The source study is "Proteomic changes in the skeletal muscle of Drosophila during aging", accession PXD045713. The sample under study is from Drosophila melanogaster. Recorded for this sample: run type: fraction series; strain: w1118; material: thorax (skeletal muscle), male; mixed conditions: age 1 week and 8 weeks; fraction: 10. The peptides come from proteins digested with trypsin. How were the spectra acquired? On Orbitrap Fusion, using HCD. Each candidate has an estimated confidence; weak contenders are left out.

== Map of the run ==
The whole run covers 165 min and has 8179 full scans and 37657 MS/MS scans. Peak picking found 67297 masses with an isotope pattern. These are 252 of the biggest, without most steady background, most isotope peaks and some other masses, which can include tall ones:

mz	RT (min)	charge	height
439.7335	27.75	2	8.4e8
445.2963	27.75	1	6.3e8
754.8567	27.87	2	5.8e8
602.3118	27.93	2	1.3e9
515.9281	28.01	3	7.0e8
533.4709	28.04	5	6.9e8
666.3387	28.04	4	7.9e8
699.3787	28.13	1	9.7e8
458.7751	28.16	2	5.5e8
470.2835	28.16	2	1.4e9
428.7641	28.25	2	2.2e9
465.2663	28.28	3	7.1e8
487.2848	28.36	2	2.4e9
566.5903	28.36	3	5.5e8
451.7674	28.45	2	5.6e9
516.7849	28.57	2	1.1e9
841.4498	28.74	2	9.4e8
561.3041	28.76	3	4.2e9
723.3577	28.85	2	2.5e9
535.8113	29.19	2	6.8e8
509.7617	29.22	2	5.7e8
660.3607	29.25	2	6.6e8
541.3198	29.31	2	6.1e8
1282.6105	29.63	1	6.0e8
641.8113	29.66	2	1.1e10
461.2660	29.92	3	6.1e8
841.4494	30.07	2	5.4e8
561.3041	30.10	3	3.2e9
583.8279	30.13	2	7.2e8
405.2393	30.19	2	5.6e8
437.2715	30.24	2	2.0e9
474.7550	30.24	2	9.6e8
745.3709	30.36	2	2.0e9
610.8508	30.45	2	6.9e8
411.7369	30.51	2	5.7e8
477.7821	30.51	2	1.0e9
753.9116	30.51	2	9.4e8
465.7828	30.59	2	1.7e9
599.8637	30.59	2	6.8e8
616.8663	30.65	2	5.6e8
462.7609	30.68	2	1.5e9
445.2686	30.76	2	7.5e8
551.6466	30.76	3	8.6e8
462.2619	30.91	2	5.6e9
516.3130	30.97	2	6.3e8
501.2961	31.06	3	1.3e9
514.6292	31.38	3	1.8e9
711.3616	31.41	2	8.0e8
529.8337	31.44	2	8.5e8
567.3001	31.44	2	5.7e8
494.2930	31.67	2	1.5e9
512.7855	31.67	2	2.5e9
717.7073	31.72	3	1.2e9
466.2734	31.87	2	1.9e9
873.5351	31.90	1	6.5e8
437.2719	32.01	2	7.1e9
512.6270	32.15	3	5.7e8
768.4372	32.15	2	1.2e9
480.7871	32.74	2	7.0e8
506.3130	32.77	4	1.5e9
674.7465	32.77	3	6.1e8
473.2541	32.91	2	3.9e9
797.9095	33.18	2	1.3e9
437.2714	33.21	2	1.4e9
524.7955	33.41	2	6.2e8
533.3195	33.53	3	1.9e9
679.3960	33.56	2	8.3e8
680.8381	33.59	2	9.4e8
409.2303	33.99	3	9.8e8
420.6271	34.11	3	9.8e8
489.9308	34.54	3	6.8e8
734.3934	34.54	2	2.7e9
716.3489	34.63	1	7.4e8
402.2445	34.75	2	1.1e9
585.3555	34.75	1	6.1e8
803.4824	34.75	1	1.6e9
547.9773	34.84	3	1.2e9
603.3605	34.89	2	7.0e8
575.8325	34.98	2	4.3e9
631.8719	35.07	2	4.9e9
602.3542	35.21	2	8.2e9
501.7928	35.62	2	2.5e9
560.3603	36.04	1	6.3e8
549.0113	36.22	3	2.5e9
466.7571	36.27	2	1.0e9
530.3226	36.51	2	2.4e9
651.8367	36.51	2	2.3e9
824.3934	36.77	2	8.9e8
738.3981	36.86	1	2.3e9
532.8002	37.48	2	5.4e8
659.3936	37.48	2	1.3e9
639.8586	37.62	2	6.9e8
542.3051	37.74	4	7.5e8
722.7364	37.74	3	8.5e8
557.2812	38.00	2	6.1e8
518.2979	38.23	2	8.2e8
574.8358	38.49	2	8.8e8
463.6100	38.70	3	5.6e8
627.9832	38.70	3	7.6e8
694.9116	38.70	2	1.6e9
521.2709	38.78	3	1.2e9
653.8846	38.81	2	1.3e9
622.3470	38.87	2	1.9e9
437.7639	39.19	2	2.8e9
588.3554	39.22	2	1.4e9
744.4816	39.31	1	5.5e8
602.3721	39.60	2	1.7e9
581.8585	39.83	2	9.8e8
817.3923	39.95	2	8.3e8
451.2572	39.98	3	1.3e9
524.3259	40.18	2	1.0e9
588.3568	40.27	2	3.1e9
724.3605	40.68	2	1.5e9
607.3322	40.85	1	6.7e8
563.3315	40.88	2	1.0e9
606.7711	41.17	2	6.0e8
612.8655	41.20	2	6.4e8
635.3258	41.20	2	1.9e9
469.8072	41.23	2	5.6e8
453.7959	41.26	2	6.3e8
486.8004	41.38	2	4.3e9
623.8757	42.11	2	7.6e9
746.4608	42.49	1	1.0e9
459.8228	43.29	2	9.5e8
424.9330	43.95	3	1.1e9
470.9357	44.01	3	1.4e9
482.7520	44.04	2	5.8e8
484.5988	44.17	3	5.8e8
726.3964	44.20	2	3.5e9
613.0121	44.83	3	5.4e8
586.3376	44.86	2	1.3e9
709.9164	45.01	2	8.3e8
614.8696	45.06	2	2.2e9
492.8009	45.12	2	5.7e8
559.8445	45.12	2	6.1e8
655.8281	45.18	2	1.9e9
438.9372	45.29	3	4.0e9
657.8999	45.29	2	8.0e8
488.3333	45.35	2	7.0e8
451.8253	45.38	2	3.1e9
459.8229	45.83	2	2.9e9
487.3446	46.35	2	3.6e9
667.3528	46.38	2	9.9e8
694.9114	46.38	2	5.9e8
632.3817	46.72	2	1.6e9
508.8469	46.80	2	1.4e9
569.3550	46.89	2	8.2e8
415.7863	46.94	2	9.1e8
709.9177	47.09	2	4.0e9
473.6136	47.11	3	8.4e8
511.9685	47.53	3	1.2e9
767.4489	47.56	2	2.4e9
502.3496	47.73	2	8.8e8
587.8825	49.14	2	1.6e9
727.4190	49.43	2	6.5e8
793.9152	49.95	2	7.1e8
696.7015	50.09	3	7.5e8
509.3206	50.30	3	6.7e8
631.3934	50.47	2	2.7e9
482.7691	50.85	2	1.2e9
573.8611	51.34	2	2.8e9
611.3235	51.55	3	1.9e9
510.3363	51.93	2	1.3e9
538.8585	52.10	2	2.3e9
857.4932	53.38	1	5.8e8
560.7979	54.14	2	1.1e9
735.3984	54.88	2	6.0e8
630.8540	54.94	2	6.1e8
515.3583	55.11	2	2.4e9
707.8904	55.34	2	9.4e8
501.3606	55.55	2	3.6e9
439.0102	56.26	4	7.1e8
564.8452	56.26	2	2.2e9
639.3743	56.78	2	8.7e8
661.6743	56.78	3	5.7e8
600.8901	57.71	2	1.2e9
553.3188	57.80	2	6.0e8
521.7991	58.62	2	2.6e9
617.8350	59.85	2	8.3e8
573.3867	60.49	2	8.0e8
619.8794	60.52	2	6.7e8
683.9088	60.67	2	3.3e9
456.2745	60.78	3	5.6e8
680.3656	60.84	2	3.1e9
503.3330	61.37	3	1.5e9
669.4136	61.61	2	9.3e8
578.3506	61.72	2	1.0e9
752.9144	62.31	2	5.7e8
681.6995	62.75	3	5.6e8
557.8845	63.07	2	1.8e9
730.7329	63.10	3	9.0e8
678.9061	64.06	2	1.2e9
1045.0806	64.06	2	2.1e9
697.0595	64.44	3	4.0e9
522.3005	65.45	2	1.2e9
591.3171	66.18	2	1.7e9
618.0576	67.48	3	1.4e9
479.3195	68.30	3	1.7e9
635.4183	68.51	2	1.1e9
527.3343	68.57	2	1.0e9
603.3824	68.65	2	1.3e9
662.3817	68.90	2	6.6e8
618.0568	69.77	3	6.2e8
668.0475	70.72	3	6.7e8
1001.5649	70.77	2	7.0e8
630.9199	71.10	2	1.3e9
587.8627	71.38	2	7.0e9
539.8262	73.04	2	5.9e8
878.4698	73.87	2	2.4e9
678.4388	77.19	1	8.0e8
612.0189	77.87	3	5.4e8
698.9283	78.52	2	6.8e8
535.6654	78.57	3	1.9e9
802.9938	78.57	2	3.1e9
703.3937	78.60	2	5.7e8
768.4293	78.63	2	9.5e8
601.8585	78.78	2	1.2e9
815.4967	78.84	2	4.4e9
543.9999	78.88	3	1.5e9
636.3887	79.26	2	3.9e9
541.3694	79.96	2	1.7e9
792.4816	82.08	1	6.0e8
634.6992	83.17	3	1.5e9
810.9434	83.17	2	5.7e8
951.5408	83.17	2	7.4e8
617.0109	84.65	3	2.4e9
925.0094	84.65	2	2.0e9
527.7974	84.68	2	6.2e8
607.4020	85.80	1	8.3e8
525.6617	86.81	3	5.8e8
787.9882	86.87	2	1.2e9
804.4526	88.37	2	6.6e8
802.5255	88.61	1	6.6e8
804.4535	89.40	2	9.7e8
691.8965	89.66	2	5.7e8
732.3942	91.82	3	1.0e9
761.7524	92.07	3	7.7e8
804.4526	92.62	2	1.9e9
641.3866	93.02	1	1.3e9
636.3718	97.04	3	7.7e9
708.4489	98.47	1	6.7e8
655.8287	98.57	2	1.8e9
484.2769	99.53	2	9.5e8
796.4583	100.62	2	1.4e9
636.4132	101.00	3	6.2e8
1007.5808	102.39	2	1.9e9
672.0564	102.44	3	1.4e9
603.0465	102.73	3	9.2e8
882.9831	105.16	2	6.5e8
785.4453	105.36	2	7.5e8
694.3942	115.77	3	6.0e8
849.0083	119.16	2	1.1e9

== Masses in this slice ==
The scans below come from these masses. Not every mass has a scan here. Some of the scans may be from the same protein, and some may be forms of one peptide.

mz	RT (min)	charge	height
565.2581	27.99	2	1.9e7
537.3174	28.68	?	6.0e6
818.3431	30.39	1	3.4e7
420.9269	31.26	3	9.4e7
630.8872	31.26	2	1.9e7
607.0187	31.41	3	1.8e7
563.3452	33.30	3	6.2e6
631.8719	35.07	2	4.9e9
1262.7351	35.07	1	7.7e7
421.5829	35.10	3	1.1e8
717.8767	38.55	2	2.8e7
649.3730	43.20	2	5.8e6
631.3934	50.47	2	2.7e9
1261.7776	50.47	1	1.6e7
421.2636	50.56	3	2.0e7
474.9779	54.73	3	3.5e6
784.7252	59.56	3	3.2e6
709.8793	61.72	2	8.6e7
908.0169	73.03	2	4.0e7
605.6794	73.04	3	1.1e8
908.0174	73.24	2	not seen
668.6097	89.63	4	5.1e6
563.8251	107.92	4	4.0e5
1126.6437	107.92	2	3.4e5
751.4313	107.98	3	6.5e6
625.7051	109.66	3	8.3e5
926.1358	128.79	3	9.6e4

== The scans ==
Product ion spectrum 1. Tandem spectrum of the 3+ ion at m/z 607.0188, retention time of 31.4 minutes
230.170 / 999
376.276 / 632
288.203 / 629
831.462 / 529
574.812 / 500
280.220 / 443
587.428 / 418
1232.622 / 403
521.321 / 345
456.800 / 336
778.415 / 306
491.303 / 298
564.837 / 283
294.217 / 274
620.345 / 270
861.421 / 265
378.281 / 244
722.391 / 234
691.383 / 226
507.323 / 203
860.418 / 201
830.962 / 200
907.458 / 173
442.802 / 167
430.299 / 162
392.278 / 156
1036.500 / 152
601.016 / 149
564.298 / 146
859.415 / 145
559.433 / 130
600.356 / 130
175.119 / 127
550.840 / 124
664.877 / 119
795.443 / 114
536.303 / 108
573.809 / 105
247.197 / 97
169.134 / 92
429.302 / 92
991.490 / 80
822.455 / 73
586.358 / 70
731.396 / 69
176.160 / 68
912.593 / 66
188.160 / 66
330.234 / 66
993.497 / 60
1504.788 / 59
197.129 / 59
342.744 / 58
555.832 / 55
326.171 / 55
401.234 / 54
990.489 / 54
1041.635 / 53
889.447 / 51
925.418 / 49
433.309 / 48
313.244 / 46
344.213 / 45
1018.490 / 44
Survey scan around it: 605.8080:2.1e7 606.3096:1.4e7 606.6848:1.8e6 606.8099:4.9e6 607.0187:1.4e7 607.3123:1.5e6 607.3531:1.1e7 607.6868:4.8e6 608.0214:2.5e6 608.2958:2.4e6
Best hit: [TMT6plex]-K[TMT6plex]PVEESAEDK[TMT6plex], probability 0.99
Source protein: Tenectin isoform 1 (tnc, D0UGE6)
Interpreted peaks:
int(PV-CO) 169.134
int(PV) 197.129
cleaved tag 230.170
b1²⁺ 294.217
int(PVE) 326.171
b2²⁺ 342.744
y1 376.276
b3²⁺ 392.278
b4²⁺ 456.800
y2 491.303
b5²⁺ 521.321
b6-H2O²⁺ 555.832
a1 559.433
b6²⁺ 564.837
b1 587.428
b7²⁺ 600.356
prec-H2O³⁺ 601.016
y3 620.345
b8²⁺ 664.877
y4 691.383
b9²⁺ 722.391
y5 778.415
y6-H2O 889.447
y6 907.458
b4 912.593
y7-H2O 1018.490
y7 1036.500
b5 1041.635
y9 1232.622

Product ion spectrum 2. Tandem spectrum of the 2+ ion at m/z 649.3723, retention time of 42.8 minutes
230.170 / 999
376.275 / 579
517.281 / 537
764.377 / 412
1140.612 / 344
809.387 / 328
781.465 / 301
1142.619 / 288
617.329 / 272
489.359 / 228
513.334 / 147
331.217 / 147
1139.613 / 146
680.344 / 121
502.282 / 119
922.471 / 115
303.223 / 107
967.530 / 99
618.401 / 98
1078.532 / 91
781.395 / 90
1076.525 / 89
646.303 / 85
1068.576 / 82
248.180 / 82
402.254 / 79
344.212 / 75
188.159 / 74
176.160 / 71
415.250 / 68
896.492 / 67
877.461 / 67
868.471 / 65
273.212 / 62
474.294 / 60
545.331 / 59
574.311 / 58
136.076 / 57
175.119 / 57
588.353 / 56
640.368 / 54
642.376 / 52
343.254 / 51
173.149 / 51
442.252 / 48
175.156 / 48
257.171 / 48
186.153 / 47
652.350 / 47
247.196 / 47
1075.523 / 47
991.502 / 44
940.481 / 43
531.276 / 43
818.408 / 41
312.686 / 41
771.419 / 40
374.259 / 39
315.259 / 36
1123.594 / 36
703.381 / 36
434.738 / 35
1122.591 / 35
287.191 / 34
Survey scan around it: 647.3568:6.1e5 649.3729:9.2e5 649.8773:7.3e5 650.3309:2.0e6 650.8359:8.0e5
Best hit: [TMT6plex]-TADYELK[TMT6plex], probability 0.99
Source protein: Proliferating cell nuclear antigen 2 (PCNA2, Q9VIT0)
Interpreted peaks:
imm(Y) 136.076
cleaved tag 230.170
a1 303.223
b1 331.217
a2 374.259
y1 376.275
b2 402.254
y2 489.359
b3 517.281
y3 618.401
prec-H2O²⁺ 640.368
a4 652.350
b4 680.344
a5 781.395
y4 781.465
b5 809.387
y5 896.492
b6 922.471
y6 967.530

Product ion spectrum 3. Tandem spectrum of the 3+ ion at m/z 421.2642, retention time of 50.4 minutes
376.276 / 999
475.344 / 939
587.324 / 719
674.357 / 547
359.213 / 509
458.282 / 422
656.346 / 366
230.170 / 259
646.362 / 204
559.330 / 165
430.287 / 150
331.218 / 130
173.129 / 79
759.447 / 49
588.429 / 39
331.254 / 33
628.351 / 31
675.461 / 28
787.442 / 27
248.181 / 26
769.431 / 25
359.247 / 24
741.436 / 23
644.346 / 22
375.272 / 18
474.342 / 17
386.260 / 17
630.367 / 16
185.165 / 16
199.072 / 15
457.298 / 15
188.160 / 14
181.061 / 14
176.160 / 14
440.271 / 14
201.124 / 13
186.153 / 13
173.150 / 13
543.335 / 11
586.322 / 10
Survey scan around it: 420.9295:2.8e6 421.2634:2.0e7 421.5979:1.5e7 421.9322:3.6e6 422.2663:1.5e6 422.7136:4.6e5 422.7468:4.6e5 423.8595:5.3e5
Best hit: [TMT6plex]-EVESIVK[TMT6plex], probability 0.99
Source protein: Alpha-actinin, sarcomeric (Actn, P18091)
Interpreted peaks:
int(SI-CO) 173.129
int(SI) 201.124
cleaved tag 230.170
a1 331.218
b1 359.213
y1-NH3 359.247
y1 376.276
a2 430.287
b2-H2O 440.271
b2 458.282
y2 475.344
a3 559.330
b3 587.324
y3 588.429
a4 646.362
b4-H2O 656.346
b4 674.357
y4 675.461
a5 759.447
b5-H2O 769.431
b5 787.442

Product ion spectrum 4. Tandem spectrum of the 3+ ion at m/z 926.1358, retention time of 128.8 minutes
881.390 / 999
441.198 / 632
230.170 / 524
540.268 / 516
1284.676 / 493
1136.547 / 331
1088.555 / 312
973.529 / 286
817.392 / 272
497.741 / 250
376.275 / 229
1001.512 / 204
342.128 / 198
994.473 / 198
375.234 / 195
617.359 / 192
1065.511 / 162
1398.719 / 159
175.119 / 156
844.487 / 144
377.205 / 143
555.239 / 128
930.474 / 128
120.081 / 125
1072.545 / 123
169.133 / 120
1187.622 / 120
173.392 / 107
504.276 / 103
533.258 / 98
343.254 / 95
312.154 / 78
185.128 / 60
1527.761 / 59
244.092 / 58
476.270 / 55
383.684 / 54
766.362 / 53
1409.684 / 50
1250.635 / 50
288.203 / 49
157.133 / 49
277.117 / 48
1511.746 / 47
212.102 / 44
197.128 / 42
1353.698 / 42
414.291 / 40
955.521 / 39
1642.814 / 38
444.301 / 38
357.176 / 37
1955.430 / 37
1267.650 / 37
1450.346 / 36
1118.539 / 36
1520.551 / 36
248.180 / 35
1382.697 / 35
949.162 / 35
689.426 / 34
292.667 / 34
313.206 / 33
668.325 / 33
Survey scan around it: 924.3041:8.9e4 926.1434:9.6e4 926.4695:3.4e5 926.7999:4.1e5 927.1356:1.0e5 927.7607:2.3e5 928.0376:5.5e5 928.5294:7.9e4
Best hit: [TMT6plex]-M[Oxidation]YPEDLAALENPVDENIIESLR, probability 0.99
Source protein: Neither inactivation nor afterpotential protein C (ninaC, P10676)
Interpreted peaks:
int(LA-CO) 157.133
int(PV-CO) 169.133
y1 175.119
int(LA) 185.128
int(PV) 197.128
int(NP) 212.102
cleaved tag 230.170
int(EN) 244.092
y2 288.203
int(PVD) 312.154
int(PED) 342.128
int(LEN) 357.176
y3 375.234
b1 377.205
int(PVDE) 441.198
b2-CH4SO 476.270
y4 504.276
b2 540.268
int(PVDEN) 555.239
y5 617.359
int(PVDENI) 668.325
b4 766.362
b5-CH4SO 817.392
y7 844.487
b5 881.390
b6-CH4SO 930.474
y8-H2O 955.521
y8 973.529
b6 994.473
b7-CH4SO 1001.512
b7 1065.511
b8-CH4SO 1072.545
y9 1088.555
b8-H2O 1118.539
b8 1136.547
y10 1187.622
y11-NH3 1267.650
y11 1284.676
y12 1398.719
y13 1527.761

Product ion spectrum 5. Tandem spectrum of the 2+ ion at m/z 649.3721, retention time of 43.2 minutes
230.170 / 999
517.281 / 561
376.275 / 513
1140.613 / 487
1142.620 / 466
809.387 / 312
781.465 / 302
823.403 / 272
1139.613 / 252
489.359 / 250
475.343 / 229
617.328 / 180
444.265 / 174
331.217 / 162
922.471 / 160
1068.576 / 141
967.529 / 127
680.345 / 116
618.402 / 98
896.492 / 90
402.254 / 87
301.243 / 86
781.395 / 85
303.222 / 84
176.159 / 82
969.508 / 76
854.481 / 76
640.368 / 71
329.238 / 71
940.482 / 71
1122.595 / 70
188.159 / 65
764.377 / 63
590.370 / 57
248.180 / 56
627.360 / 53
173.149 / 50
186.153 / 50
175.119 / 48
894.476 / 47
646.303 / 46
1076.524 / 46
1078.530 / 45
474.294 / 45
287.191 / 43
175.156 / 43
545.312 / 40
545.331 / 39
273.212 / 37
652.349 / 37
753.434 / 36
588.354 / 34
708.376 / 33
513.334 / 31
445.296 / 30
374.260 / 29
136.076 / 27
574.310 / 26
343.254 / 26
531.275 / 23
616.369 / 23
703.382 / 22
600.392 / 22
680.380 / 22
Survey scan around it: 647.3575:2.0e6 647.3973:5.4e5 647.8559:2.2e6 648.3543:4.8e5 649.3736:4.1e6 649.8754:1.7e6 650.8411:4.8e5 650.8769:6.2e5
The same precursor as scan 2 and at about the same time. The peaks in common include scan 2's b5, b6, y1, y2, y3, y4, y5 and y6.
Best hit: [TMT6plex]-TADYELK[TMT6plex], probability 0.99
Source protein: Proliferating cell nuclear antigen 2 (PCNA2, Q9VIT0)
Interpreted peaks:
imm(Y) 136.076
cleaved tag 230.170
a1 303.222
b1 331.217
a2 374.260
y1 376.275
b2 402.254
y2 489.359
b3 517.281
y3-H2O 600.392
y3 618.402
prec-H2O²⁺ 640.368
a4 652.349
b4 680.345
a5 781.395
y4 781.465
b5 809.387
a6 894.476
y5 896.492
b6 922.471
y6 967.529

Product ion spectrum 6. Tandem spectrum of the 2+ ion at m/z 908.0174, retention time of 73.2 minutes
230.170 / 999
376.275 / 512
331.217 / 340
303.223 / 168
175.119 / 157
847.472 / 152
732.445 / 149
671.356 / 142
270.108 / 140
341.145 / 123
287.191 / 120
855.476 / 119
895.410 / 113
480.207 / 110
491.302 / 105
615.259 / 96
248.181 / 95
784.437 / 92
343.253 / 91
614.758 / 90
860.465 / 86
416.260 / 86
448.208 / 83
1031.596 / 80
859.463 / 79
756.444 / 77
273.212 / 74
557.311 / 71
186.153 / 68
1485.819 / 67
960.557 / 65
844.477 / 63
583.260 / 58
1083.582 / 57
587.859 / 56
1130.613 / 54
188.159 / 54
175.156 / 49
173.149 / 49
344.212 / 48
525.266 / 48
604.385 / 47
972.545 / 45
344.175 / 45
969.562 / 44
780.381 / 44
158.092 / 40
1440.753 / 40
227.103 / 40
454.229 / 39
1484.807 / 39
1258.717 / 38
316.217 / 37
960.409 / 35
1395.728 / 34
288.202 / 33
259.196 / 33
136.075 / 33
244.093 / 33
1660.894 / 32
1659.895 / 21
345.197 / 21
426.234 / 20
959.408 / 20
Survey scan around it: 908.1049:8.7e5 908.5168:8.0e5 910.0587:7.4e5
Best hit: [TMT6plex]-TPENIAIDQLDK[TMT6plex], probability 0.99
Source protein: Mitochondrial import inner membrane translocase subunit Tim9 (Tim9a, Q9VYD7)
Interpreted peaks:
cleaved tag 230.170
a1 303.223
b1 331.217
int(PEN) 341.145
y1 376.275
int(PENI) 454.229
y2 491.302
int(PENIA) 525.266
b3 557.311
y3 604.385
b4 671.356
y4 732.445
a5 756.444
b5 784.437
y5 847.472
b6 855.476
y6 960.557
y7 1031.596
b8 1083.582
y9 1258.717
y11 1484.807
y11 13C 1485.819

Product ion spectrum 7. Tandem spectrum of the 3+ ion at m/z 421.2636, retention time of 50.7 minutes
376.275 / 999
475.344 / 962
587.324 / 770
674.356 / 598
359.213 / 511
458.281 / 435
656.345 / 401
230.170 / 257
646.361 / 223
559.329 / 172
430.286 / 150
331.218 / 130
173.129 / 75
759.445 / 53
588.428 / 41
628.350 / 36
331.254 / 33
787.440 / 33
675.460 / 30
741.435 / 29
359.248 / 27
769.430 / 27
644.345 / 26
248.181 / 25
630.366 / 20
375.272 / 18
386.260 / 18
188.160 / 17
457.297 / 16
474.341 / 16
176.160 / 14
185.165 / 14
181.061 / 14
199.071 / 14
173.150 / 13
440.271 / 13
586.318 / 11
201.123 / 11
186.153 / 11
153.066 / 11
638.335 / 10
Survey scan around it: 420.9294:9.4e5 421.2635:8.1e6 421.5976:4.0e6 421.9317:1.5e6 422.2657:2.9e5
Same precursor as scan 3 and at about the same time. Shared peaks include that scan's b2, b3, b4, b5, y1, y2, y3 and y4.
Best hit: [TMT6plex]-EVESIVK[TMT6plex], probability 0.99
Source protein: Alpha-actinin, sarcomeric (Actn, P18091)
Interpreted peaks:
int(SI-CO) 173.129
int(SI) 201.123
cleaved tag 230.170
a1 331.218
b1 359.213
y1-NH3 359.248
y1 376.275
a2 430.286
b2-H2O 440.271
b2 458.281
y2 475.344
a3 559.329
b3 587.324
y3 588.428
a4 646.361
b4-H2O 656.345
b4 674.356
y4 675.460
a5 759.445
b5-H2O 769.430
b5 787.440

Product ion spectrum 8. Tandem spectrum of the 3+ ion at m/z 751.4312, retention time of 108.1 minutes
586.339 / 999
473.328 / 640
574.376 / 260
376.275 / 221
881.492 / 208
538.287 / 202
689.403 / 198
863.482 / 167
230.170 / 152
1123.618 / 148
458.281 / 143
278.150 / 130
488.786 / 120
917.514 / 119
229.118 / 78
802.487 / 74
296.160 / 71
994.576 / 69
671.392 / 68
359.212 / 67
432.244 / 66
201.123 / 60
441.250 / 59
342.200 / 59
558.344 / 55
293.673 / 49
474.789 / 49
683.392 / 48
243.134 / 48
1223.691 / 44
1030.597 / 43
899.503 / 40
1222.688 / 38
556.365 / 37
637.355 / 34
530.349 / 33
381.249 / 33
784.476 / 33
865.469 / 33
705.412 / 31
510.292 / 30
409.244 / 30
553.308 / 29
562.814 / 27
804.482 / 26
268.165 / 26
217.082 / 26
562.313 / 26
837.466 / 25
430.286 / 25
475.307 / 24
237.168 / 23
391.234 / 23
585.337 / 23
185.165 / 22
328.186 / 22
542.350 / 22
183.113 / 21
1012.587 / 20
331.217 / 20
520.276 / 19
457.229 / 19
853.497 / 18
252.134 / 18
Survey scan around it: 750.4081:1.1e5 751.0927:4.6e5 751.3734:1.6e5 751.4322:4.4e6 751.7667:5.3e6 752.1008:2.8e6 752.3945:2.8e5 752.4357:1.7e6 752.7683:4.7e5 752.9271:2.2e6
Best hit: [TMT6plex]-EVQPPTIEVIDLDTPK[TMT6plex], probability 0.99
Source protein: Embryonic polarity protein dorsal (dl, P15330)
Interpreted peaks:
int(EV-CO) 201.123
int(DT) 217.082
int(EV) 229.118
cleaved tag 230.170
y2²⁺ 237.168
int(IE) 243.134
int(PPT-H2O) 278.150
int(PPT) 296.160
int(VID) 328.186
a1 331.217
int(IEV) 342.200
b1 359.212
y1 376.275
int(PPTI) 409.244
a2 430.286
int(EVID) 457.229
b2 458.281
y2 473.328
int(PPTIE) 538.287
y3-H2O 556.365
a3 558.344
y3 574.376
b3 586.339
int(PPTIEV) 637.355
y4-H2O 671.392
b4 683.392
y4 689.403
y5-H2O 784.476
y5 802.487
a6 853.497
b6-H2O 863.482
b6 881.492
y6-H2O 899.503
y6 917.514
b7 994.576
y7-H2O 1012.587
y7 1030.597
b8 1123.618
b9 1222.688
b9 13C 1223.691

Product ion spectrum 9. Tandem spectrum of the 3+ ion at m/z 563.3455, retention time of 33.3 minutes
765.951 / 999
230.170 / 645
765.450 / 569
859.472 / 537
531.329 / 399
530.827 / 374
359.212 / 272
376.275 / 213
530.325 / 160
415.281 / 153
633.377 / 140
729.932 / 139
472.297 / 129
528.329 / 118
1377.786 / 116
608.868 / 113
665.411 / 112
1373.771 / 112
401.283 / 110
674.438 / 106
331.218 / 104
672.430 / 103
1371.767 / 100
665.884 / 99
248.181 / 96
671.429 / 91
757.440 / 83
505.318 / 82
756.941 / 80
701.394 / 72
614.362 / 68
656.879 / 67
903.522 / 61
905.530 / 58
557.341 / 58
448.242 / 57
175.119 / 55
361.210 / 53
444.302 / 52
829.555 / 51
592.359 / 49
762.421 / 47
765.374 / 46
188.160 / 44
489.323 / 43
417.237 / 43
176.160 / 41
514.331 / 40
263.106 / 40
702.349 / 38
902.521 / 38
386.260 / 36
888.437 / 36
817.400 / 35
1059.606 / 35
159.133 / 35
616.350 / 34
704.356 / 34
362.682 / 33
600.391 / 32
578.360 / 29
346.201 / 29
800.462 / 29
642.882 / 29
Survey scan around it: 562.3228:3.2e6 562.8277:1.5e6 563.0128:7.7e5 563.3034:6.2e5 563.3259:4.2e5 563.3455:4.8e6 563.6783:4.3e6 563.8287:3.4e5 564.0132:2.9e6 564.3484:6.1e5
Best hit: [TMT6plex]-EIK[TMT6plex]PEQEK[TMT6plex], probability 0.99
Source protein: Integrin alpha-PS3 (scb, O44386)
Interpreted peaks:
cleaved tag 230.170
a1 331.218
b1 359.212
y1 376.275
b3²⁺ 415.281
a2 444.302
b2 472.297
y2 505.318
b5²⁺ 528.329
prec-H2O³⁺ 557.341
b6²⁺ 592.359
y6²⁺ 608.868
y3-NH3 616.350
y3 633.377
b7²⁺ 656.879
y7²⁺ 665.411
y4 762.421
b3 829.555
y5 859.472

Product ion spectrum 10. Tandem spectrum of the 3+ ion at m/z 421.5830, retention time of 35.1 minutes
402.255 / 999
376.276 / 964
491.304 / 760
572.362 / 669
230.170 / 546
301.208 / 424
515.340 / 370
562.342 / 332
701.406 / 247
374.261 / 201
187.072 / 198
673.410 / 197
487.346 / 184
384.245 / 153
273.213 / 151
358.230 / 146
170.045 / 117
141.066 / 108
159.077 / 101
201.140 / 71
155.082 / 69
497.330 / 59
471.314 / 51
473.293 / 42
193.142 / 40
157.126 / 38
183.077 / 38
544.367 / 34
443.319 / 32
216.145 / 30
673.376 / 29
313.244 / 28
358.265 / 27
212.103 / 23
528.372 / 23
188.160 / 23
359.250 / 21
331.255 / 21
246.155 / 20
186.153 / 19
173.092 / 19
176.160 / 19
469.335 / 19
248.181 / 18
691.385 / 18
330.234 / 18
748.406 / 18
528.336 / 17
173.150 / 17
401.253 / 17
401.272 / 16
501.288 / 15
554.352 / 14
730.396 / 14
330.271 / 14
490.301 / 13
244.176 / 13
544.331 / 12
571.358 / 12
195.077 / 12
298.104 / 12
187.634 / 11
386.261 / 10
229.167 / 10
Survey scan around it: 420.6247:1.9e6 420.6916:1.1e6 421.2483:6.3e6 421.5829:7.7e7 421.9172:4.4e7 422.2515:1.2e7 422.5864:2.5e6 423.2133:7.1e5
Best hit: [TMT6plex]-ATLGEADK[TMT6plex], probability 0.99
Source protein: Alpha-actinin, sarcomeric (Actn, P18091)
Interpreted peaks:
int(GE-CO) 159.077
int(GE) 187.072
cleaved tag 230.170
y2²⁺ 246.155
a1 273.213
b1 301.208
y1-H2O 358.265
y1-NH3 359.250
a2 374.261
y1 376.276
b2-H2O 384.245
b2 402.255
y2-H2O 473.293
a3 487.346
y2 491.304
b3-H2O 497.330
b3 515.340
y3-H2O 544.331
a4 544.367
b4-H2O 554.352
y3 562.342
b4 572.362
y4-H2O 673.376
a5 673.410
y4 691.385
b5 701.406
y5-H2O 730.396
y5 748.406

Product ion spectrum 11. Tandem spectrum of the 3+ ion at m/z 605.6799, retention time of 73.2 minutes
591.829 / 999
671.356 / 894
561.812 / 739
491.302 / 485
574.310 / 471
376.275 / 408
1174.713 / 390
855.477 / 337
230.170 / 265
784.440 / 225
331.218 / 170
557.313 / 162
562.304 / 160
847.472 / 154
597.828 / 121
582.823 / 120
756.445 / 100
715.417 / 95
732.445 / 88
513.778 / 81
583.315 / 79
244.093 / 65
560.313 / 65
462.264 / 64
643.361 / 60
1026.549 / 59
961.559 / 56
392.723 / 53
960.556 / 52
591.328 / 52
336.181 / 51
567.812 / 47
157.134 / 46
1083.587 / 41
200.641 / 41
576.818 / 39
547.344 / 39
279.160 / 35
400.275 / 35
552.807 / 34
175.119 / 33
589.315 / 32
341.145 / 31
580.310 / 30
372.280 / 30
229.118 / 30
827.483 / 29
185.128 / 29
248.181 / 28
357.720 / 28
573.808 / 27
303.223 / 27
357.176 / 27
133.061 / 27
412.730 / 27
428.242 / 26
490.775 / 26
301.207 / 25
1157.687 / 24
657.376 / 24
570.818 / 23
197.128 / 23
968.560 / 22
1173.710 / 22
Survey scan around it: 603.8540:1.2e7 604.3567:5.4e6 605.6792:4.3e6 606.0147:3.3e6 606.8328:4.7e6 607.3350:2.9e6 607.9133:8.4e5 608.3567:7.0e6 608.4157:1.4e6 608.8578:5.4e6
The same neutral mass as scan 6, in a different charge state and at about the same time. Shared peaks include that scan's b5, b6, b8, y1, y2, y4, y5 and y6.
Best hit: [TMT6plex]-TPENIAIDQLDK[TMT6plex], probability 0.99
Source protein: Mitochondrial import inner membrane translocase subunit Tim9 (Tim9a, Q9VYD7)
Interpreted peaks:
cleaved tag 230.170
a1 303.223
b1 331.218
int(PEN) 341.145
int(ENI) 357.176
y4-H2O²⁺ 357.720
y1 376.275
a2 400.275
y2 491.302
b3 557.313
a4 643.361
b4 671.356
y4-NH3 715.417
y4 732.445
a5 756.445
b5 784.440
a6 827.483
y5 847.472
b6 855.477
y6 960.556
y6 13C 961.559
b7 968.560
b8 1083.587

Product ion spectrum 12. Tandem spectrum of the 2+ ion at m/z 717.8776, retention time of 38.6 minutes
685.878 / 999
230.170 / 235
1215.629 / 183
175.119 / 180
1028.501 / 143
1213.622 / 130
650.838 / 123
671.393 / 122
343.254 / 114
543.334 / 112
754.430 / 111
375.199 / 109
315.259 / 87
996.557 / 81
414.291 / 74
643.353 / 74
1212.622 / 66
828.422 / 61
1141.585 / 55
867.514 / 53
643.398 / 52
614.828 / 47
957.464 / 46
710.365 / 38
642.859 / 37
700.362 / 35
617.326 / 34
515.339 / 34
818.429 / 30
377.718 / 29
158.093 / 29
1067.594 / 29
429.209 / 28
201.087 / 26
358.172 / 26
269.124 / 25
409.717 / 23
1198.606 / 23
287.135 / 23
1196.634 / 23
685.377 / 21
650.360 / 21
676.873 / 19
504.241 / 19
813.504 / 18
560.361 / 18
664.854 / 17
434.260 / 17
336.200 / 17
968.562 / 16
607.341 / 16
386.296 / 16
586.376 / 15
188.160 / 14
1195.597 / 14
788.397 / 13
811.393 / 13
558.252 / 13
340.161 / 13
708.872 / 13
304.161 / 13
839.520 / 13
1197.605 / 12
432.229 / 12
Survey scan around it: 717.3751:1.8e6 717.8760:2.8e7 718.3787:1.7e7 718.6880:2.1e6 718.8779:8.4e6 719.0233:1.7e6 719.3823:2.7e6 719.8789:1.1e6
Best hit: [TMT6plex]-LAEQM[Oxidation]LEAER, probability 0.99
Source protein: Mitochondrial import inner membrane translocase subunit TIM50-C (ttm50, Q9W4V8)
Interpreted peaks:
y1-NH3 158.093
y1 175.119
cleaved tag 230.170
y2-NH3 287.135
y2 304.161
a1 315.259
b1 343.254
y3-NH3 358.172
y3 375.199
a2 386.296
b2 414.291
y4 504.241
a3 515.339
b3 543.334
y5 617.326
a4 643.398
b4 671.393
prec-CH4SO²⁺ 685.878
y6-CH4SO 700.362
prec-H2O²⁺ 708.872
b5-CH4SO 754.430
b5 818.429
y7-CH4SO 828.422
b6-CH4SO 867.514
y8-CH4SO 957.464
b7-CH4SO 996.557
y9-CH4SO 1028.501
b8-CH4SO 1067.594
b9-CH4SO 1196.634

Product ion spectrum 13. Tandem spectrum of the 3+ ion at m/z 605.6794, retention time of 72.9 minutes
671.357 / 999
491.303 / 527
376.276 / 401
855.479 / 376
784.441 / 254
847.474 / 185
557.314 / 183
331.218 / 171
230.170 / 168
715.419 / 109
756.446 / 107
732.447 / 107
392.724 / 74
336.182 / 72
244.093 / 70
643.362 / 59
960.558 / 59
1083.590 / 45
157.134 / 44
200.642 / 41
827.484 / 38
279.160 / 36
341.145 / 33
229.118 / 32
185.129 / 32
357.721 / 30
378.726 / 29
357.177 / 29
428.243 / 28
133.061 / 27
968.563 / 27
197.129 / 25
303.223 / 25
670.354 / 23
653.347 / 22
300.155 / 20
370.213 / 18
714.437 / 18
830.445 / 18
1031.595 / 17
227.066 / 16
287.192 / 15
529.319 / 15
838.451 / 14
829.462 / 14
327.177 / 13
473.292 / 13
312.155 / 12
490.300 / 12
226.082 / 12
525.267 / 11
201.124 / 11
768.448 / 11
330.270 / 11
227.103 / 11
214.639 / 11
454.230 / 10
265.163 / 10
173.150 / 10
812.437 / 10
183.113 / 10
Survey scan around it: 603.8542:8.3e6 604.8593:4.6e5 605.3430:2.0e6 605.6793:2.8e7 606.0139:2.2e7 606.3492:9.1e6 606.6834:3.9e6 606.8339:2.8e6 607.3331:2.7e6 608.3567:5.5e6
The same precursor as scan 11 and at about the same time. Shared peaks include scan 11's b6, b7, b8, y1, y2, y4, y5 and y6.
Best hit: [TMT6plex]-TPENIAIDQLDK[TMT6plex], probability 0.99
Source protein: Mitochondrial import inner membrane translocase subunit Tim9 (Tim9a, Q9VYD7)
Interpreted peaks:
int(IA-CO) 157.134
int(IA) 185.129
int(ID-CO) 201.124
int(EN-H2O) 226.082
int(PE) 227.103
int(ID) 229.118
cleaved tag 230.170
int(EN) 244.093
int(AID) 300.155
a1 303.223
b1 331.218
int(PEN) 341.145
int(ENI) 357.177
y4-H2O²⁺ 357.721
y1 376.276
int(PENI) 454.230
y2-H2O 473.292
y2 491.303
int(PENIA) 525.267
a3 529.319
b3 557.314
a4 643.362
b4-H2O 653.347
b4 671.357
y4-H2O 714.437
y4-NH3 715.419
y4 732.447
a5 756.446
b5 784.441
a6 827.484
y5-H2O 829.462
y5-NH3 830.445
b6-NH3 838.451
y5 847.474
b6 855.479
y6 960.558
b7 968.563
y7 1031.595
b8 1083.590

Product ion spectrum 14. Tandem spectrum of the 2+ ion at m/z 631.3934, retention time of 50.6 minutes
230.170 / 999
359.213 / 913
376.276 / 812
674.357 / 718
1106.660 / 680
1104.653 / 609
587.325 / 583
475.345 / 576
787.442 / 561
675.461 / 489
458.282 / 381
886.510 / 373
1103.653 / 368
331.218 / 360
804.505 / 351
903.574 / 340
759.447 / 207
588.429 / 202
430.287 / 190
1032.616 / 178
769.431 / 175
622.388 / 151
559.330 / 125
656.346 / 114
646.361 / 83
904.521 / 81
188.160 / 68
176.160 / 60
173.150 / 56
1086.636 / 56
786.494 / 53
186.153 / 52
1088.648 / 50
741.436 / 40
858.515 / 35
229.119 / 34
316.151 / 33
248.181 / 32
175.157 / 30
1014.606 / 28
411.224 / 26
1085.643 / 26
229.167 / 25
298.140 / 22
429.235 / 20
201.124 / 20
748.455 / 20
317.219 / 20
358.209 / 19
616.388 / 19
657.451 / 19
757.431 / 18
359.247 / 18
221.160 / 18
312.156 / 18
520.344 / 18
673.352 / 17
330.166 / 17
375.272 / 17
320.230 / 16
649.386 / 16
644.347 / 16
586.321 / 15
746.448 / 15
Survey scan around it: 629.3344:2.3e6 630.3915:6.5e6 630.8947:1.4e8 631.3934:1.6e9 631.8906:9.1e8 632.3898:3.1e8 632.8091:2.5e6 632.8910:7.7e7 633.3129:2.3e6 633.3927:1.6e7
The same neutral mass as scan 3, in a different charge state and at about the same time. The peaks in common include scan 3's b2, b3, b4, b5, y1, y2, y3 and y4.
Best hit: [TMT6plex]-EVESIVK[TMT6plex], probability 0.99
Source protein: Alpha-actinin, sarcomeric (Actn, P18091)
Interpreted peaks:
int(SI) 201.124
int(VE) 229.119
cleaved tag 230.170
int(VES-H2O) 298.140
int(ESI-H2O) 312.156
int(VES) 316.151
int(ESI) 330.166
a1 331.218
b1 359.213
y1-NH3 359.247
y1 376.276
int(VESI) 429.235
a2 430.287
b2 458.282
y2 475.345
a3 559.330
b3 587.325
y3 588.429
prec-H2O²⁺ 622.388
a4 646.361
b4-H2O 656.346
y4-H2O 657.451
b4 674.357
y4 675.461
a5 759.447
b5-H2O 769.431
y5-H2O 786.494
b5 787.442
y5 804.505
a6 858.515
b6 886.510
y6 903.574

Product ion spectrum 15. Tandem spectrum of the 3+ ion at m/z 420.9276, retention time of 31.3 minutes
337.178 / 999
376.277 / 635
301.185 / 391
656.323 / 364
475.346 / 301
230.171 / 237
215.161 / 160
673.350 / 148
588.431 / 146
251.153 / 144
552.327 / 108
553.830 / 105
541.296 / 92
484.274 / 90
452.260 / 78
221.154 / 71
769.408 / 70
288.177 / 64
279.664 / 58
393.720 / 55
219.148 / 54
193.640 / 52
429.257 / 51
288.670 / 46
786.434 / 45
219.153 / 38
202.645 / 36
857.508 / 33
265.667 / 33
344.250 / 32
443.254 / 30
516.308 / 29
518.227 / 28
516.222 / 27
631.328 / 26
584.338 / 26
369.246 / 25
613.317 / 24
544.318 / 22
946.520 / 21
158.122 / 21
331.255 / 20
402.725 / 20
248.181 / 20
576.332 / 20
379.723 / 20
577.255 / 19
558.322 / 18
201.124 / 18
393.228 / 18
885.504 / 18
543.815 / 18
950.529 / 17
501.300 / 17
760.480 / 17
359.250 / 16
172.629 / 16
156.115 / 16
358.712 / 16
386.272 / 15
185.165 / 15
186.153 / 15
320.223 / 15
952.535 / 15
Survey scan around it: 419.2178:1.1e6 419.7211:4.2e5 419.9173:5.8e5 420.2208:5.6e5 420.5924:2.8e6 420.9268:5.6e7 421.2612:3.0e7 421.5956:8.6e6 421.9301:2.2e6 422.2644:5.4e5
Best hit: [TMT6plex]-RDGDLVK[TMT6plex], probability 0.99
Source protein: Crystallin, isoform A (Crys, Q9VKE2)
Interpreted peaks:
b1²⁺ 193.640
cleaved tag 230.171
b2²⁺ 251.153
b3²⁺ 279.664
b4²⁺ 337.178
y1-NH3 359.250
y1 376.277
b1 386.272
b5²⁺ 393.720
b6²⁺ 443.254
y2 475.346
b2-NH3 484.274
b2 501.300
b3-NH3 541.296
b3 558.322
y3 588.431
b4-NH3 656.323
b4 673.350
y5 760.480
b5-NH3 769.408
b5 786.434
a6 857.508
b6 885.504

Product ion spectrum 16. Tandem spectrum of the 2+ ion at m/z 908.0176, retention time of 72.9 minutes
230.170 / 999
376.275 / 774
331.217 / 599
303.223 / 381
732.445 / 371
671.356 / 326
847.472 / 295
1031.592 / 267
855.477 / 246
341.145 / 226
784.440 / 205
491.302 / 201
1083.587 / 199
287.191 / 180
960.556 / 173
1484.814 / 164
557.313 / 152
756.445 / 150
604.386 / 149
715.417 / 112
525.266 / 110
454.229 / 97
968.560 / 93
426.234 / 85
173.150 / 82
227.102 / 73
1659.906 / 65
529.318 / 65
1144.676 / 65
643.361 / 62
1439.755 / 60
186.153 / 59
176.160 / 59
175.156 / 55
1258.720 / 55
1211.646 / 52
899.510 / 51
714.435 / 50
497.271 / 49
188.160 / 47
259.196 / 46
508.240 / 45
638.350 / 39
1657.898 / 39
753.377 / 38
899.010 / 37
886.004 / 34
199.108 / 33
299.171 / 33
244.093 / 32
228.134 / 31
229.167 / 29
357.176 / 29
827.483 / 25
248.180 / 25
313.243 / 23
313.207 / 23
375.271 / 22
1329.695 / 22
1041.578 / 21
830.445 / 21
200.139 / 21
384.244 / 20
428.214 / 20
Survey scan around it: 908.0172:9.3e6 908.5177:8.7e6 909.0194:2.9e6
Same precursor as scan 6 and at about the same time. Recurring here: that scan's y2, y3, y4, y5, y6, y7, y9 and y11.
Best hit: [TMT6plex]-TPENIAIDQLDK[TMT6plex], probability 0.99
Source protein: Mitochondrial import inner membrane translocase subunit Tim9 (Tim9a, Q9VYD7)
Interpreted peaks:
int(PE-CO) 199.108
int(NI-CO) 200.139
int(PE) 227.102
int(NI) 228.134
cleaved tag 230.170
int(EN) 244.093
int(NIA) 299.171
a1 303.223
b1 331.217
int(PEN) 341.145
int(ENI) 357.176
y1 376.275
int(ENIA) 428.214
int(PENI) 454.229
y2 491.302
int(PENIA) 525.266
a3 529.318
b3 557.313
y3 604.386
int(PENIAI) 638.350
a4 643.361
b4 671.356
y4-H2O 714.435
y4-NH3 715.417
y4 732.445
a5 756.445
b5 784.440
a6 827.483
y5-NH3 830.445
y5 847.472
b6 855.477
prec-H2O²⁺ 899.010
prec-NH3²⁺ 899.510
y6 960.556
b7 968.560
y7 1031.592
b8 1083.587
y8 1144.676
b9 1211.646
y9 1258.720
b11 1439.755
y11 1484.814

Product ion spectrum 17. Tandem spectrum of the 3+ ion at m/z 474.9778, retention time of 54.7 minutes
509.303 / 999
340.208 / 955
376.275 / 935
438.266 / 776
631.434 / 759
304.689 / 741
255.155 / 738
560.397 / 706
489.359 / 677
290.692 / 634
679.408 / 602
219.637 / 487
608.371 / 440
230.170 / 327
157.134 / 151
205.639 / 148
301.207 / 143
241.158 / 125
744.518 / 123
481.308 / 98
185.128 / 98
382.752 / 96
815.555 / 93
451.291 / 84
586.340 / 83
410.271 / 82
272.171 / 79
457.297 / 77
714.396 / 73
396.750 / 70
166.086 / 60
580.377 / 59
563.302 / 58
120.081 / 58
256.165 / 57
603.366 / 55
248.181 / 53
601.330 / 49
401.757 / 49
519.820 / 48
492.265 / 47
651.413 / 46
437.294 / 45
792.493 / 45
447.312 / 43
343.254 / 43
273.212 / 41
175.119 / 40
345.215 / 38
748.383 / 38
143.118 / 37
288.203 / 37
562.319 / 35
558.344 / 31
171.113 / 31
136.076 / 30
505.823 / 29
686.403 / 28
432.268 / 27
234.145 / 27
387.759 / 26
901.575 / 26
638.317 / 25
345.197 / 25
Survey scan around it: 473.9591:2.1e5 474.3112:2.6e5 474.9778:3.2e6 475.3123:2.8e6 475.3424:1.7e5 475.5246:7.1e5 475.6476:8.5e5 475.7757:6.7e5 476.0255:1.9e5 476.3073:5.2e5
Best hit: [TMT6plex]-AHAVAIAALK[TMT6plex], probability 0.99
Source protein: Coiled-coil domain-containing protein 22 homolog (CG9951, Q9VVB4)
Interpreted peaks:
int(AV-CO) 143.118
int(AI-CO) 157.134
int(AV) 171.113
int(AI) 185.128
b2²⁺ 219.637
cleaved tag 230.170
b3²⁺ 255.155
int(AIA) 256.165
a1 273.212
b1 301.207
b4²⁺ 304.689
b5²⁺ 340.208
y1 376.275
b6²⁺ 396.750
a2 410.271
b7²⁺ 432.268
b2 438.266
a3 481.308
y2 489.359
b3 509.303
y3 560.397
a4 580.377
b4 608.371
y4 631.434
a5 651.413
b5 679.408
y5 744.518
b6 792.493
y6 815.555

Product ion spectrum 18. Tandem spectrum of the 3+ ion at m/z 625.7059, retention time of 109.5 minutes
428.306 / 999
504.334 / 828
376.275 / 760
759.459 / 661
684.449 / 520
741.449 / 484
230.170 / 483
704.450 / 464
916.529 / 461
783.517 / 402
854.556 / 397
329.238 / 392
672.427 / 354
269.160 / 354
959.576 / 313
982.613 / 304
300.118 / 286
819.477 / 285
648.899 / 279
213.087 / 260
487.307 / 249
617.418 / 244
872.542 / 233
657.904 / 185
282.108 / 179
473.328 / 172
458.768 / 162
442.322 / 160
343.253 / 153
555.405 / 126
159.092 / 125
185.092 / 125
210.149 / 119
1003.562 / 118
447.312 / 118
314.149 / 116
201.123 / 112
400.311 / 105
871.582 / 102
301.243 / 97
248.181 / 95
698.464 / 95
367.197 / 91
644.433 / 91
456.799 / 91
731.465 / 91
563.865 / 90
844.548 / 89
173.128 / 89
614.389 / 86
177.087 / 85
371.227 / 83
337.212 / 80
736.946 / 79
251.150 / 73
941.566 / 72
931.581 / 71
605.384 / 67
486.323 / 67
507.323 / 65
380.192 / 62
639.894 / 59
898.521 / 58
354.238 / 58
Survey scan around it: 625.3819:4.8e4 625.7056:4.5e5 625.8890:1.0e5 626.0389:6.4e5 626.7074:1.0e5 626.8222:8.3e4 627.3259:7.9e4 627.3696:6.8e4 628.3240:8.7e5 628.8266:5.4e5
Best hit: [TMT6plex]-VVPFSLSPDSLQK[TMT6plex], probability 0.99
Source protein: Vacuolar protein sorting-associated protein 26C (DSCR3, Q9VPC3)
Interpreted peaks:
int(SL-CO) 173.128
int(SP) 185.092
int(SL) 201.123
int(PD) 213.087
cleaved tag 230.170
int(SPD-H2O) 282.108
int(SPD) 300.118
a1 301.243
b1 329.238
y1 376.275
a2 400.311
b2 428.306
y6²⁺ 458.768
y2-H2O 486.323
y2-NH3 487.307
y2 504.334
y3 617.418
a4 644.433
b4 672.427
y4 704.450
a5 731.465
b5-H2O 741.449
b5 759.459
y5 819.477
a6 844.548
b6 872.542
y6-H2O 898.521
y6 916.529
a7 931.581
b7-H2O 941.566
b7 959.576
y7 1003.562

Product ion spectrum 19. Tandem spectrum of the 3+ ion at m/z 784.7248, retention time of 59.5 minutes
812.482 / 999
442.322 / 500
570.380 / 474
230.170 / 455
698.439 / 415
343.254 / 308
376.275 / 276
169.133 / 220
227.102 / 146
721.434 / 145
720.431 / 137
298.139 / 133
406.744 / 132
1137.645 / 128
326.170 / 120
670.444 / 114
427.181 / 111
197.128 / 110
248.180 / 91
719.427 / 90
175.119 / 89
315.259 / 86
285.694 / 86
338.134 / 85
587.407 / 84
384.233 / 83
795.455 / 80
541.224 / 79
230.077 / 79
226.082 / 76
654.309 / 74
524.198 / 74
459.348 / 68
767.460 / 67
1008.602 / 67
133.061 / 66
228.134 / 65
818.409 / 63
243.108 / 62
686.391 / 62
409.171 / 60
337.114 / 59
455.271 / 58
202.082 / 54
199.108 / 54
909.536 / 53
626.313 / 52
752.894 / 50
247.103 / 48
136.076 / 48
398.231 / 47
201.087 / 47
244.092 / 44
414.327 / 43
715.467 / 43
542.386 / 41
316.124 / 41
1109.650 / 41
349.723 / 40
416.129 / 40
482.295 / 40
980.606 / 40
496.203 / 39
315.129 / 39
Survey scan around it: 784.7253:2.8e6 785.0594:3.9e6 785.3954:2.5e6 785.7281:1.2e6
Best hit: [TMT6plex]-LVQQNPVEPEAENLNSGGNN, probability 0.99
Source protein: Integrin alpha-PS3 (scb, O44386)
Interpreted peaks:
y1 133.061
int(PV-CO) 169.133
int(PV) 197.128
int(EP-CO) 199.108
int(EA) 201.087
int(NS) 202.082
int(EN-H2O) 226.082
int(EP) 227.102
int(VQ) 228.134
y2-NH3 230.077
cleaved tag 230.170
int(QN) 243.108
int(EN) 244.092
y2 247.103
int(PEA) 298.139
int(AEN) 315.129
a1 315.259
int(NSGG) 316.124
int(PVE) 326.170
b1 343.254
a2 414.327
int(EPEA) 427.181
b2 442.322
int(PEAEN) 541.224
a3 542.386
b3 570.380
int(PEAENL) 654.309
a4 670.444
b4 698.439
b5-NH3 795.455
b5 812.482
b6 909.536
a7 980.606
b7 1008.602
a8 1109.650
b8 1137.645

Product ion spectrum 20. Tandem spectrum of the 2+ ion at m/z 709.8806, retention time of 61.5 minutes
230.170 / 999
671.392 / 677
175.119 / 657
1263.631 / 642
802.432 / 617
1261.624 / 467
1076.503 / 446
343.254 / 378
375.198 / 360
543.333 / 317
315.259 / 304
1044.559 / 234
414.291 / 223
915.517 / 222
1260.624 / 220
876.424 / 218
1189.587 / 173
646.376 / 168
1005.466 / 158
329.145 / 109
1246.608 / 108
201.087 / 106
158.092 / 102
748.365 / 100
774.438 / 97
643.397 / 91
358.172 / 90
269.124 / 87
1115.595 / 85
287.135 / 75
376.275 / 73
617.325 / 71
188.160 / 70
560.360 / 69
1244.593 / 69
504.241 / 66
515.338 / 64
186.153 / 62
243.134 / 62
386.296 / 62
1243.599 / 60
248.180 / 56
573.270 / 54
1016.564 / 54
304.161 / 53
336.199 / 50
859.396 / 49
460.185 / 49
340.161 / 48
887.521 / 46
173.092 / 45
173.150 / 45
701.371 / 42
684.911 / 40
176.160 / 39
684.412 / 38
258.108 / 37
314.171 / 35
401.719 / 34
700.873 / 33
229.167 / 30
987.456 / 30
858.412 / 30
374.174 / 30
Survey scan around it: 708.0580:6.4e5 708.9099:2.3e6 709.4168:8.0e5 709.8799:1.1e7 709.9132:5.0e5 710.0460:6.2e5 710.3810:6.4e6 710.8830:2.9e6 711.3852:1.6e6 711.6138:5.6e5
Relative to scan 12, this peptide measures about 15.99 Da lighter. The peaks in common include scan 12's b2, b3, b4, y1, y2, y3, y4 and y5. Moved by the same mass: scan 12's b5 to 802.432.
Best hit: [TMT6plex]-LAEQMLEAER, probability 0.99
Source protein: Mitochondrial import inner membrane translocase subunit TIM50-C (ttm50, Q9W4V8)
Interpreted peaks:
y1-NH3 158.092
int(AE-CO) 173.092
y1 175.119
int(AE) 201.087
cleaved tag 230.170
int(LE) 243.134
int(EQ) 258.108
y2-NH3 287.135
y2 304.161
int(LEA) 314.171
a1 315.259
int(AEQ) 329.145
b1 343.254
y3-NH3 358.172
int(MLE) 374.174
y3 375.198
a2 386.296
b2 414.291
int(AEQM) 460.185
y4 504.241
a3 515.338
b3 543.333
y5 617.325
a4 643.397
b4 671.392
prec-H2O²⁺ 700.873
prec-NH3²⁺ 701.371
y6 748.365
a5 774.438
b5 802.432
y7-H2O 858.412
y7-NH3 859.396
y7 876.424
a6 887.521
b6 915.517
y8-H2O 987.456
y8 1005.466
a7 1016.564
b7 1044.559
y9 1076.503
b8 1115.595

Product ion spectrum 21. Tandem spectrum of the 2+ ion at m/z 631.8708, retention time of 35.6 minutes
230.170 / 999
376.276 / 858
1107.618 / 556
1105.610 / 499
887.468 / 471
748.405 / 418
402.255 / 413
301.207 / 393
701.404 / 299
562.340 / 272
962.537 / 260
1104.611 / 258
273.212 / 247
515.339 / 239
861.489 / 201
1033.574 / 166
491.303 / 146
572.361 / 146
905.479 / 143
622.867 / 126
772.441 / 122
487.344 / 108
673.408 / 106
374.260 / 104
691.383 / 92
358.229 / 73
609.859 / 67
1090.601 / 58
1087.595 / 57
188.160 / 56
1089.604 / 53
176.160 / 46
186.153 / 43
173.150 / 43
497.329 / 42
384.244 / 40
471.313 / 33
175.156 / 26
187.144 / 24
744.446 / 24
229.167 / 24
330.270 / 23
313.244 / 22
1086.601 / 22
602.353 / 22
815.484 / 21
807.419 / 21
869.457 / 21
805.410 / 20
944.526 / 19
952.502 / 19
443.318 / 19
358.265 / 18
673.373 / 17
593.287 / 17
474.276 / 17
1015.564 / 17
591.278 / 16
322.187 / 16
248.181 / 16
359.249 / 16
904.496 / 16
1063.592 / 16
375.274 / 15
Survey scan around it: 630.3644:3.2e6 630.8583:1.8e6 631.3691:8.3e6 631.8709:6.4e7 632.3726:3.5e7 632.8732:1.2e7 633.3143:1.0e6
Same neutral mass as scan 10, in a different charge state. The peaks in common include scan 10's b3, b4, b5, y1, y2, y3, y4 and y5.
Best hit: [TMT6plex]-ATLGEADK[TMT6plex], probability 0.99
Source protein: Alpha-actinin, sarcomeric (Actn, P18091)
Interpreted peaks:
cleaved tag 230.170
a1 273.212
b1 301.207
y1-H2O 358.265
y1-NH3 359.249
a2 374.260
y1 376.276
b2-H2O 384.244
b2 402.255
y2-NH3 474.276
a3 487.344
y2 491.303
b3-H2O 497.329
b3 515.339
y3 562.340
b4 572.361
prec-H2O²⁺ 622.867
y4-H2O 673.373
a5 673.408
y4 691.383
b5 701.404
a6 744.446
y5 748.405
b6 772.441
y6 861.489
b7-H2O 869.457
b7 887.468
y7-H2O 944.526
y7 962.537

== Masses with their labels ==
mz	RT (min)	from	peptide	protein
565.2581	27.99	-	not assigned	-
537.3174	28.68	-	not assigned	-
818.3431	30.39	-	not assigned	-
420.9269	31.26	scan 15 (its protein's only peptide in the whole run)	[TMT6plex]-RDGDLVK[TMT6plex]	Crys (rests on one peptide)
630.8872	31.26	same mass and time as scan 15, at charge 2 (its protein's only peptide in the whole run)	[TMT6plex]-RDGDLVK[TMT6plex]	Crys (rests on one peptide)
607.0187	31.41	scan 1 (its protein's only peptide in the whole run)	[TMT6plex]-K[TMT6plex]PVEESAEDK[TMT6plex]	tnc (rests on one peptide)
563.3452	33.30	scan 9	[TMT6plex]-EIK[TMT6plex]PEQEK[TMT6plex]	scb
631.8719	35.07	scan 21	[TMT6plex]-ATLGEADK[TMT6plex]	Actn
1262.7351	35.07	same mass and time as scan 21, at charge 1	[TMT6plex]-ATLGEADK[TMT6plex]	Actn
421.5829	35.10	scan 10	[TMT6plex]-ATLGEADK[TMT6plex]	Actn
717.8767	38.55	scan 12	[TMT6plex]-LAEQM[Oxidation]LEAER	ttm50
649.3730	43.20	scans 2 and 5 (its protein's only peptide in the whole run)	[TMT6plex]-TADYELK[TMT6plex]	PCNA2 (rests on one peptide)
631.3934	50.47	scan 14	[TMT6plex]-EVESIVK[TMT6plex]	Actn
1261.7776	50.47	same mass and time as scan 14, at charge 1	[TMT6plex]-EVESIVK[TMT6plex]	Actn
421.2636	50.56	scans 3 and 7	[TMT6plex]-EVESIVK[TMT6plex]	Actn
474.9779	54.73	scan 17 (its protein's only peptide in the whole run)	[TMT6plex]-AHAVAIAALK[TMT6plex]	CG9951 (rests on one peptide)
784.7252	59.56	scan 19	[TMT6plex]-LVQQNPVEPEAENLNSGGNN	scb
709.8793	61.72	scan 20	[TMT6plex]-LAEQMLEAER	ttm50
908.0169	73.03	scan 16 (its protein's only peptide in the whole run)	[TMT6plex]-TPENIAIDQLDK[TMT6plex]	Tim9a (rests on one peptide)
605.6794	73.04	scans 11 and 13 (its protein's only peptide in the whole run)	[TMT6plex]-TPENIAIDQLDK[TMT6plex]	Tim9a (rests on one peptide)
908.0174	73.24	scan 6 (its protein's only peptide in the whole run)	[TMT6plex]-TPENIAIDQLDK[TMT6plex]	Tim9a (rests on one peptide)
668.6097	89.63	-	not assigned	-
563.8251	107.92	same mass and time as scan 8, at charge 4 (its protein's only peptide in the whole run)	[TMT6plex]-EVQPPTIEVIDLDTPK[TMT6plex]	dl (rests on one peptide)
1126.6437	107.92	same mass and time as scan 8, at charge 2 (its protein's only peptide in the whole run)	[TMT6plex]-EVQPPTIEVIDLDTPK[TMT6plex]	dl (rests on one peptide)
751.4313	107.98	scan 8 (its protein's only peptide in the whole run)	[TMT6plex]-EVQPPTIEVIDLDTPK[TMT6plex]	dl (rests on one peptide)
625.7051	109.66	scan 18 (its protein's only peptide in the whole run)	[TMT6plex]-VVPFSLSPDSLQK[TMT6plex]	DSCR3 (rests on one peptide)
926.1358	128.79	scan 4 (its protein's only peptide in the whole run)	[TMT6plex]-M[Oxidation]YPEDLAALENPVDENIIESLR	ninaC (rests on one peptide)

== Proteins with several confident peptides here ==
- Scans 3, 7, 10, 14 and 21: 2 peptides of Alpha-actinin, sarcomeric (Actn, P18091). These scans cover residues 588-595 and 606-612 of its 924 residues.
- Scans 9 and 19: 2 peptides of Integrin alpha-PS3 (scb, O44386). These scans cover residues 523-530 and 1096-1115 of its 1115 residues.